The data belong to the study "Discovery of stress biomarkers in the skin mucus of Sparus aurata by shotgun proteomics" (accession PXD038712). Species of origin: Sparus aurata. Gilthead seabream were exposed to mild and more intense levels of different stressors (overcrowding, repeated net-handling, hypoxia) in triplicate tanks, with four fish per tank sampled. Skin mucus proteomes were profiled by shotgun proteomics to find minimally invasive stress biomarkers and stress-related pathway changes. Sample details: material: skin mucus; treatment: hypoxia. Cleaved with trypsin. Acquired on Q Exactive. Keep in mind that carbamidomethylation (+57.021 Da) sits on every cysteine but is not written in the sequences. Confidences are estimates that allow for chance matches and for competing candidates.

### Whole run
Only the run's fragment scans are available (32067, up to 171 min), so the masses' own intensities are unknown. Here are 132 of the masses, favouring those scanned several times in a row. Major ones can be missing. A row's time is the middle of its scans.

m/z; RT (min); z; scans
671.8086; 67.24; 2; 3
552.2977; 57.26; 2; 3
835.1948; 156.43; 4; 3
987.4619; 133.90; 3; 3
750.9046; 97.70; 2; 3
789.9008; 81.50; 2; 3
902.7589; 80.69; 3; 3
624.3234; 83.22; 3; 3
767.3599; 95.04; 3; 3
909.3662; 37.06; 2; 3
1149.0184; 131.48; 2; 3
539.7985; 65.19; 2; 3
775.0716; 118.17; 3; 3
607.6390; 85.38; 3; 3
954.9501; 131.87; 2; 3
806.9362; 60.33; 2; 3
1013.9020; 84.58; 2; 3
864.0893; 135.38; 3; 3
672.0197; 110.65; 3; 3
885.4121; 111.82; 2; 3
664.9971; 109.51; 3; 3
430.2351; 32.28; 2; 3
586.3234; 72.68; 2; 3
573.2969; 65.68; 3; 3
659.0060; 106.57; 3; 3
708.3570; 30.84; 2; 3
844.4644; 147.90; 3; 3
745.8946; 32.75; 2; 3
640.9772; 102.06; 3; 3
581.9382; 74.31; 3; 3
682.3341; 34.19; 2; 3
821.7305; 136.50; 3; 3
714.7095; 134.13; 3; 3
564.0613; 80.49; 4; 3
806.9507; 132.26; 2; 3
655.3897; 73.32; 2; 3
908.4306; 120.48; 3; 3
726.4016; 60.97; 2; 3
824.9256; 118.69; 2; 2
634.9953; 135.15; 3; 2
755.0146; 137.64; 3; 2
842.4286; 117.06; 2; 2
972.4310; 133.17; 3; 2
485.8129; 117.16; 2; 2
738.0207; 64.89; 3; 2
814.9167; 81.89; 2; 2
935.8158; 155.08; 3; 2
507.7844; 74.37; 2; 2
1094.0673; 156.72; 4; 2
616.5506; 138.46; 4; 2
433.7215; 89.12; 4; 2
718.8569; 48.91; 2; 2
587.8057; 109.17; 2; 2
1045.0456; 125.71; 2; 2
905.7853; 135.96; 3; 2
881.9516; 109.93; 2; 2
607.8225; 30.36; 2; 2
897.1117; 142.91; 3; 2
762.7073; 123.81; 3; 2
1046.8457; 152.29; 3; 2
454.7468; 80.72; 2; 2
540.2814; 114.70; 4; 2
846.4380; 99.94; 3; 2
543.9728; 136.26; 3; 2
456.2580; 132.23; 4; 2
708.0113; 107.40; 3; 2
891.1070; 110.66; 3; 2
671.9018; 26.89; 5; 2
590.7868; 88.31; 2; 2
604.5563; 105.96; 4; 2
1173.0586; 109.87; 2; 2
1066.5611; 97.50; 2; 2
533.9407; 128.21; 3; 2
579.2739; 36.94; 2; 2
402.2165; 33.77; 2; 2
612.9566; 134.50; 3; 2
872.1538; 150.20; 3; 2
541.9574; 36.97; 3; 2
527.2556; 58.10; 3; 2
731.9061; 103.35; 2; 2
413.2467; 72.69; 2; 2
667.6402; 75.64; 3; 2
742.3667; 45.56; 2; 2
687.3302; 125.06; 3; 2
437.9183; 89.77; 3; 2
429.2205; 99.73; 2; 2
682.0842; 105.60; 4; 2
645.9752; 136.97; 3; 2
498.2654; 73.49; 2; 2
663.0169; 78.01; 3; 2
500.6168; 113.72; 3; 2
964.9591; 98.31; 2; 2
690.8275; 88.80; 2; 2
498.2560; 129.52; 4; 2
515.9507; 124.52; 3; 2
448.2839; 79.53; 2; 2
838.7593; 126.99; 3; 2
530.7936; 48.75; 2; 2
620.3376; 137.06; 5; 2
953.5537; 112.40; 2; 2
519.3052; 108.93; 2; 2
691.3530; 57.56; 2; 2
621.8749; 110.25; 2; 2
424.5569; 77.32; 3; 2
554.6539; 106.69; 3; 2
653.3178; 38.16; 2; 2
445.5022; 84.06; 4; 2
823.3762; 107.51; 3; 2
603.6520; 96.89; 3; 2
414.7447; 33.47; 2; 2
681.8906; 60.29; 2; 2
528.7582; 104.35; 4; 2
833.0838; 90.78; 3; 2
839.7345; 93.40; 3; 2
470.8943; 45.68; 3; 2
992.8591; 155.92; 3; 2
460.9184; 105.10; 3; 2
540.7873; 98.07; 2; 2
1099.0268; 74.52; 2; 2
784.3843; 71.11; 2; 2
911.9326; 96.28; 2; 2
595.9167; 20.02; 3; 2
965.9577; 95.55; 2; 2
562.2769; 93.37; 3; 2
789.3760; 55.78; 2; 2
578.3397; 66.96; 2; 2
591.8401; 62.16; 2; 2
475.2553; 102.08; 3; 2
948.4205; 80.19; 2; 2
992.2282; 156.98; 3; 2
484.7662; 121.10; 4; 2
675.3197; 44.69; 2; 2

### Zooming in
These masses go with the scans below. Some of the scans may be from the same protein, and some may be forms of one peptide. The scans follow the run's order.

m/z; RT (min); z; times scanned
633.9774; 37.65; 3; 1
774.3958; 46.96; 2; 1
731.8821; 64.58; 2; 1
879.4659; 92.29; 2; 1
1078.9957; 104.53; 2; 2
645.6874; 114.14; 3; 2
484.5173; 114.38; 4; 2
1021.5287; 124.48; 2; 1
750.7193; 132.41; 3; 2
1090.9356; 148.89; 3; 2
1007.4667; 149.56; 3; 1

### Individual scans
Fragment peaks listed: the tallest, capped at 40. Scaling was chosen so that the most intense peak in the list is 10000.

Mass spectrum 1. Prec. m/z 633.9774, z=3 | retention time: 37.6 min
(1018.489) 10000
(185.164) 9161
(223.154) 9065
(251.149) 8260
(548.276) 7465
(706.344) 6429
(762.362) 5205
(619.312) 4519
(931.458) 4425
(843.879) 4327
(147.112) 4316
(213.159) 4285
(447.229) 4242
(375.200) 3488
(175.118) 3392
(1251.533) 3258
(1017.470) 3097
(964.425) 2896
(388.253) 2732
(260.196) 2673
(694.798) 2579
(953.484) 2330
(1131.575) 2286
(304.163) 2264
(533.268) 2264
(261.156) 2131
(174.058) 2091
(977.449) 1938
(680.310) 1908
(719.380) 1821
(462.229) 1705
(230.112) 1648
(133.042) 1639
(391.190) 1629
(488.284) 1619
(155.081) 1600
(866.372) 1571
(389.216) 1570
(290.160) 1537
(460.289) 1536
Peptide: VLGQLHGGPSSCSATGTNR as its M+1 isotope
Confidence in the match: 0.90
Interpreted peaks: 175.12 -> y1, 447.23 -> y4, 548.28 -> y5, 619.31 -> y6, 706.34 -> y7, 866.37 -> y8, 1251.53 -> y13, 694.80 -> y14^2, 843.88 -> y17^2, 213.16 -> b2, 185.16 -> a2, 230.11 -> int ATG, 133.04 -> immonium C(cam)
Probably mixed in: HLSPDGQYVPR [z=2] - 251.15 -> b2, 719.38 -> y6, 931.46 -> y8, 1018.49 -> y9, 1131.58 -> y10

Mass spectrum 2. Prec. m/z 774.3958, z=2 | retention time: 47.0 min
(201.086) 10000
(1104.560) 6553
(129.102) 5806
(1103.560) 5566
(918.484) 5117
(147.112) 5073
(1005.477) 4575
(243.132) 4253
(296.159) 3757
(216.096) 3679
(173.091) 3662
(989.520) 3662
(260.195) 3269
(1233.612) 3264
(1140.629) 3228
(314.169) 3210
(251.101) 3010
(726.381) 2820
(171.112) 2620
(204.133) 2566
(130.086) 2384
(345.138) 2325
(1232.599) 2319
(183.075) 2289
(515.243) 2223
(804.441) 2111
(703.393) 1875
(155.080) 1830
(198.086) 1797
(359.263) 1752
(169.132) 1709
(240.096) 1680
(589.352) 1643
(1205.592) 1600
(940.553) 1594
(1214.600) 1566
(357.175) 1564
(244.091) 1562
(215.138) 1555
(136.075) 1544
Peptide: unidentified

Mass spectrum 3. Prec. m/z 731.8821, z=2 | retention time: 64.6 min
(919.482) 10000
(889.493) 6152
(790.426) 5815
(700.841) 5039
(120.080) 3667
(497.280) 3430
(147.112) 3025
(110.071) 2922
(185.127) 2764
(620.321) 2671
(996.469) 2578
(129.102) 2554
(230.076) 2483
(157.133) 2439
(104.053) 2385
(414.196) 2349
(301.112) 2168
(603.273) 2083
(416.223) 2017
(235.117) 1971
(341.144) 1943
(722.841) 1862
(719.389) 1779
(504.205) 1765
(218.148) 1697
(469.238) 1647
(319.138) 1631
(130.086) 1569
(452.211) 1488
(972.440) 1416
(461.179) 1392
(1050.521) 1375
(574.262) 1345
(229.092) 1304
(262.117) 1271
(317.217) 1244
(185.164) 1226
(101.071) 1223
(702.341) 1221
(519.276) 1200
Peptide: MTNNLVAVTGSEVK
Confidence in the match: 0.99
Source protein: Vitellogenin domain-containing protein (apobb.1, A0A671W882)
Interpreted peaks: 147.11 -> y1, 519.28 -> y5, 620.32 -> y6, 719.39 -> y7, 790.43 -> y8, 889.49 -> y9, 461.18 -> b4, 574.26 -> b5, 129.10 -> y1-H2O, 130.09 -> y1-NH3, 319.14 -> a3, 104.05 -> immonium M

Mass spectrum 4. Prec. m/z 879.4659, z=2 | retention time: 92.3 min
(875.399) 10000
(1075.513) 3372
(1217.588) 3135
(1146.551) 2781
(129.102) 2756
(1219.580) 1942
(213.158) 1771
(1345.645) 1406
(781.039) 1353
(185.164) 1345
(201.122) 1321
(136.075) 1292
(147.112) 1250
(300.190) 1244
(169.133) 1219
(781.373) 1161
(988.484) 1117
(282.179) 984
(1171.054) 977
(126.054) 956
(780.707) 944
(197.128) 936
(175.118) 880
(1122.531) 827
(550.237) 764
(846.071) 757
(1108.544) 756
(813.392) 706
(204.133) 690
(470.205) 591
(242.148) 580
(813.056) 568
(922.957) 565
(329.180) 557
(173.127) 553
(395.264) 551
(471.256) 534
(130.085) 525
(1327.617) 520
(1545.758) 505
Peptide: VLSLQAASIPVECSQR
Confidence in the match: 0.99
Source protein: Nuclear factor of activated T cells 3 (NFATC3, A0A671VI01)
Interpreted peaks: 175.12 -> y1, 550.24 -> y4, 875.40 -> y7, 988.48 -> y8, 1075.51 -> y9, 1146.55 -> y10, 1217.59 -> y11, 1345.65 -> y12, 1545.76 -> y14, 213.16 -> b2, 300.19 -> b3, 282.18 -> b3-H2O, 395.26 -> b4-H2O, 185.16 -> a2, 169.13 -> int PV-CO, 173.13 -> int LS-CO, 197.13 -> int PV, 201.12 -> int LS, 242.15 -> int LQ, 329.18 -> int SLQ

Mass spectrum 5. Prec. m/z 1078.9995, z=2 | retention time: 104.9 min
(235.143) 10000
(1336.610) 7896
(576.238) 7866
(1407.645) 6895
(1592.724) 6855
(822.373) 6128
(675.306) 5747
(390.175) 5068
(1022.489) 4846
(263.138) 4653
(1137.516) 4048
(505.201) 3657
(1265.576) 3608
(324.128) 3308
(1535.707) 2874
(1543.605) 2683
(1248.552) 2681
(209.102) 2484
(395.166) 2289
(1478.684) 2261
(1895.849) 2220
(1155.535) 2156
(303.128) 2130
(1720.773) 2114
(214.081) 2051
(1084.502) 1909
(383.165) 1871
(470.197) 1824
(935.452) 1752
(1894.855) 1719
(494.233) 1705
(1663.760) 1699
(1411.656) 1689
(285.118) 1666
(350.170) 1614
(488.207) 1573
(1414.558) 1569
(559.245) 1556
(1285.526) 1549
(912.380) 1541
Peptide: YVSSGAGGAAAQDSLFVADHAY
Confidence in the match: 0.99
Source protein: Fructose-bisphosphate aldolase (ALDOA, A0A671VEZ0)
Interpreted peaks: 390.18 -> y3, 505.20 -> y4, 576.24 -> y5, 675.31 -> y6, 822.37 -> y7, 935.45 -> y8, 1022.49 -> y9, 1137.52 -> y10, 1265.58 -> y11, 1336.61 -> y12, 1407.65 -> y13, 1478.68 -> y14, 1535.71 -> y15, 1592.72 -> y16, 1663.76 -> y17, 1720.77 -> y18, 1894.86 -> y20, 263.14 -> b2, 350.17 -> b3, 1248.55 -> y11-NH3, 235.14 -> a2, 209.10 -> int HA, 303.13 -> int SSGA, 324.13 -> int ADH, 395.17 -> int ADHA, 1895.85 -> y20 iso1

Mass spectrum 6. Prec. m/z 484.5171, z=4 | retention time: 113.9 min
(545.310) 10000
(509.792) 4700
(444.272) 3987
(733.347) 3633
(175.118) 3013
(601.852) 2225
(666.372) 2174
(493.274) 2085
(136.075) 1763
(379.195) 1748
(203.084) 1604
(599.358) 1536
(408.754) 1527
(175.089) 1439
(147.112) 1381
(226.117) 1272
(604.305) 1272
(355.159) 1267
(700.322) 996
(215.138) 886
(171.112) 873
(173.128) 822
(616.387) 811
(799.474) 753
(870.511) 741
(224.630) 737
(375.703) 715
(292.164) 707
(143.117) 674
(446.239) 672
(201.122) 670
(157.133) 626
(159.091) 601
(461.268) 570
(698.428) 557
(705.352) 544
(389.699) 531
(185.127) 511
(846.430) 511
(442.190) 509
Peptide: KYSPQEIAMATVTALRR
Confidence in the match: 0.99
Source protein: Fructose-bisphosphate aldolase (ALDOA, A0A671VEZ0)
Interpreted peaks: 175.12 -> y1, 616.39 -> y5, 408.75 -> y7^2, 444.27 -> y8^2, 509.79 -> y9^2, 545.31 -> y10^2, 601.85 -> y11^2, 666.37 -> y12^2, 292.16 -> b2, 379.20 -> b3, 604.31 -> b5, 733.35 -> b6, 846.43 -> b7, 599.36 -> y5-NH3, 698.43 -> y6-NH3, 799.47 -> y7-NH3, 870.51 -> y8-NH3, 705.35 -> a6, 157.13 -> int IA-CO, 173.13 -> int TV-CO, 175.09 -> int AM-CO, 185.13 -> int IA, 201.12 -> int TV, 203.08 -> int AM, 226.12 -> int PQ, 355.16 -> int PQE, 442.19 -> int SPQE, 136.08 -> immonium Y

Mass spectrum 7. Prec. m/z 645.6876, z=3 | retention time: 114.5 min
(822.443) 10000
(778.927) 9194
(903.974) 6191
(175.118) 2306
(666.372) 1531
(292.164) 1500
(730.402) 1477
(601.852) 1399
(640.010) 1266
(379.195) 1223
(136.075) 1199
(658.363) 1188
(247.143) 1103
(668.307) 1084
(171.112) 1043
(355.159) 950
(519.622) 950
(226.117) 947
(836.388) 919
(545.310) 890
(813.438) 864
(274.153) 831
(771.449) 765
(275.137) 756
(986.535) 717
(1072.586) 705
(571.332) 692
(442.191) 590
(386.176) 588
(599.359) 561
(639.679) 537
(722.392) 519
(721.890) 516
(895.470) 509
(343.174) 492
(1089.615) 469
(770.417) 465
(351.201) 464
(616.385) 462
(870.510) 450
Same neutral mass as scan 6, at another charge. The peaks in common include that scan's b2, b3, y1, y5, y10^2, y11^2 and y12^2.
Peptide: KYSPQEIAMATVTALRR
Confidence in the match: 0.99
Source protein: Fructose-bisphosphate aldolase (ALDOA, A0A671VEZ0)
Interpreted peaks: 175.12 -> y1, 616.39 -> y5, 1089.62 -> y10, 545.31 -> y10^2, 601.85 -> y11^2, 666.37 -> y12^2, 730.40 -> y13^2, 778.93 -> y14^2, 519.62 -> y14^3, 822.44 -> y15^2, 903.97 -> y16^2, 292.16 -> b2, 379.20 -> b3, 599.36 -> y5-NH3, 870.51 -> y8-NH3, 1072.59 -> y10-NH3, 721.89 -> y13-NH3^2, 770.42 -> y14-NH3^2, 813.44 -> y15-H2O^2, 895.47 -> y16-NH3^2, 274.15 -> b2-H2O, 275.14 -> b2-NH3, 351.20 -> a3, 639.68 -> precursor-H2O^3, 640.01 -> precursor-NH3^3, 226.12 -> int PQ, 355.16 -> int PQE, 442.19 -> int SPQE, 136.08 -> immonium Y, 722.39 -> y13-NH3^2 iso1

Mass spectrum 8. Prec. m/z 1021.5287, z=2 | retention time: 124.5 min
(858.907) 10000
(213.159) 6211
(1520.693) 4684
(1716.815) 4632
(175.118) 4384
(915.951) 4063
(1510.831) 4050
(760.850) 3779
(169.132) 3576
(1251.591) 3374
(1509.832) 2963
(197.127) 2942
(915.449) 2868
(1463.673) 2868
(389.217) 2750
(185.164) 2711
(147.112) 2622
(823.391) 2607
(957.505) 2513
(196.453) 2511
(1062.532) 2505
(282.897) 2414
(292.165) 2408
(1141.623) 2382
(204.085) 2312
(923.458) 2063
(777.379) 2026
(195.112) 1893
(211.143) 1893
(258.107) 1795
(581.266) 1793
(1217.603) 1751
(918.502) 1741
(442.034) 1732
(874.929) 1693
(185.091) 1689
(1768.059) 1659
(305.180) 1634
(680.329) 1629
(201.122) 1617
Peptide: LVLPVGPDGGSQVLEQYDR
Confidence in the match: 0.90
Source protein: Protein-L-isoaspartate O-methyltransferase (pcmtl, A0A671YL44)
Interpreted peaks: 175.12 -> y1, 581.27 -> y4, 823.39 -> y6, 1251.59 -> y11, 1463.67 -> y13, 1520.69 -> y14, 760.85 -> y14^2, 1716.82 -> y16, 858.91 -> y16^2, 915.45 -> y17^2, 213.16 -> b2, 185.16 -> a2, 169.13 -> int PV-CO, 197.13 -> int PV, 211.14 -> int LP, 258.11 -> int EQ, 915.95 -> y17^2 iso1

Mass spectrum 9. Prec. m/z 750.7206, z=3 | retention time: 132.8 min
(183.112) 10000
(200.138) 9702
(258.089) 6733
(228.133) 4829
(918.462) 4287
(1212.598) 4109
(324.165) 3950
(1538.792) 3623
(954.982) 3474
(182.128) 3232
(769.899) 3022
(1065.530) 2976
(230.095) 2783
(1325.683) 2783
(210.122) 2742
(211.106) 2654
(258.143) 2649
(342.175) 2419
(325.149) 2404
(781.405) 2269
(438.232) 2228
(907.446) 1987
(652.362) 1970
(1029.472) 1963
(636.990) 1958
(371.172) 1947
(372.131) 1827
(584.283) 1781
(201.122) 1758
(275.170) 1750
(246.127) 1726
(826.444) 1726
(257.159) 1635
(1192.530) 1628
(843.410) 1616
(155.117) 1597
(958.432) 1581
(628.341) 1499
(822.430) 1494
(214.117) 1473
Peptide: QVNPCIGGVIFFHETLYQK
Confidence in the match: 0.99
Source protein: Fructose-bisphosphate aldolase (ALDOA, A0A671VEZ0)
Interpreted peaks: 275.17 -> y2, 438.23 -> y3, 652.36 -> y5, 781.41 -> y6, 918.46 -> y7, 1065.53 -> y8, 1212.60 -> y9, 1325.68 -> y10, 1538.79 -> y13, 769.90 -> y13^2, 826.44 -> y14^2, 954.98 -> y16^2, 636.99 -> y16^3, 228.13 -> b2, 342.18 -> b3, 257.16 -> y2-H2O, 258.14 -> y2-NH3, 210.12 -> b2-H2O, 211.11 -> b2-NH3, 324.17 -> b3-H2O, 325.15 -> b3-NH3, 907.45 -> b9-H2O, 200.14 -> a2, 214.12 -> int VN, 230.10 -> int PC-CO, 258.09 -> int PC, 371.17 -> int PCI, 372.13 -> int NPC, 584.28 -> int PCIGGV
Probably mixed in: NNQFQALIQYADGMTAQHAK [z=3] - 843.41 -> y8, 958.43 -> y9, 1029.47 -> y10, 1192.53 -> y11

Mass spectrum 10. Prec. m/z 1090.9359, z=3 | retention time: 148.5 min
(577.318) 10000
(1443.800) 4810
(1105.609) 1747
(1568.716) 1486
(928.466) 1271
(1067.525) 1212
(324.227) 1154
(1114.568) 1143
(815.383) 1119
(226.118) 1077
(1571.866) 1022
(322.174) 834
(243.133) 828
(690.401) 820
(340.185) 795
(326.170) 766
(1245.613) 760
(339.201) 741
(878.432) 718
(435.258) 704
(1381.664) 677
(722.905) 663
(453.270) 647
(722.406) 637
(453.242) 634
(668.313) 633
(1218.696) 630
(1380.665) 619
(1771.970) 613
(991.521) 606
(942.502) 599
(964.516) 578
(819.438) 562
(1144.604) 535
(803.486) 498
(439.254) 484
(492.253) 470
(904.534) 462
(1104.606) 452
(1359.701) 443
Peptide: ELPLLFNFSPVELSIQPQLNSTLIPPHAR
Confidence in the match: 0.90
Source protein: [tau protein] kinase (GSK3A, A0A671W930)
Interpreted peaks: 577.32 -> y5, 690.40 -> y6, 803.49 -> y7, 904.53 -> y8, 1105.61 -> y10, 1218.70 -> y11, 1443.80 -> y13, 722.41 -> y13^2, 1571.87 -> y14, 1771.97 -> y16, 243.13 -> b2, 340.19 -> b3, 453.27 -> b4, 322.17 -> b3-H2O, 435.26 -> b4-H2O, 226.12 -> int QP, 324.23 -> int LPL, 326.17 -> int PVE, 339.20 -> int IQP, 439.25 -> int PVEL, 453.24 -> int PQLN, 722.91 -> y13^2 iso1

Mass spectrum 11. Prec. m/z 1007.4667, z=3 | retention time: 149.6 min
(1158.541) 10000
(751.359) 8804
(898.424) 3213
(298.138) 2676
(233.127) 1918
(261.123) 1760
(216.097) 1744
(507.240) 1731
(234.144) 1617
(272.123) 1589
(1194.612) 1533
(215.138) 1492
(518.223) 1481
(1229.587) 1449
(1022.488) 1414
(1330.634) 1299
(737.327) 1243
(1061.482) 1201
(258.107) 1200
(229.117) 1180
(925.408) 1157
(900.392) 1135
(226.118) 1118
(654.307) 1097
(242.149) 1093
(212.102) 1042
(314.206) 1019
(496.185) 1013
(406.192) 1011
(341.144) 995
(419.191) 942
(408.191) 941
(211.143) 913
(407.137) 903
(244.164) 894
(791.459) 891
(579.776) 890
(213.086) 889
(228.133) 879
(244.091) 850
Peptide: YCTALQYIDAFSQETAPYFPFTGDSK
Confidence in the match: 0.90
Source protein: Vitellogenin domain-containing protein (apobb.1, A0A671W882)
Interpreted peaks: 234.14 -> y2, 406.19 -> y4, 507.24 -> y5, 654.31 -> y6, 751.36 -> y7, 898.42 -> y8, 1061.48 -> y9, 1158.54 -> y10, 579.78 -> y10^2, 1229.59 -> y11, 1330.63 -> y12, 496.19 -> b4, 737.33 -> b6, 900.39 -> b7, 407.14 -> b3-H2O, 216.10 -> int SQ, 229.12 -> int ID, 233.13 -> int PY-CO, 242.15 -> int LQ, 258.11 -> int QE, 261.12 -> int PY, 408.19 -> int PYF, 518.22 -> int PFTGD

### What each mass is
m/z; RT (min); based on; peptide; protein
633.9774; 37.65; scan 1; VLGQLHGGPSSCSATGTNR as its M+1 isotope; -
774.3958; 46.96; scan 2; unknown; -
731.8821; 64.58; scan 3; MTNNLVAVTGSEVK; apobb.1
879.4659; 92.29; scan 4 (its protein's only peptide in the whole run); VLSLQAASIPVECSQR; NFATC3 (rests on one peptide)
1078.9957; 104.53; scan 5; YVSSGAGGAAAQDSLFVADHAY; ALDOA
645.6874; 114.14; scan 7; KYSPQEIAMATVTALRR; ALDOA
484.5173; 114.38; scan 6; KYSPQEIAMATVTALRR; ALDOA
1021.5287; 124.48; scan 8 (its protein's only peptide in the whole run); LVLPVGPDGGSQVLEQYDR; pcmtl (rests on one peptide)
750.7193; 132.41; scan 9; QVNPCIGGVIFFHETLYQK; ALDOA
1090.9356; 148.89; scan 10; ELPLLFNFSPVELSIQPQLNSTLIPPHAR; GSK3A
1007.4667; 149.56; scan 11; YCTALQYIDAFSQETAPYFPFTGDSK; apobb.1

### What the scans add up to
- Scans 3 and 11: 2 peptides of Vitellogenin domain-containing protein (apobb.1, A0A671W882). These scans cover residues 900-913 and 937-962 of its 3768 residues.
- Scans 5, 6, 7 and 9: 3 peptides of Fructose-bisphosphate aldolase (ALDOA, A0A671VEZ0). These scans cover residues 69-87, 243-259 and 343-364 of its 364 residues.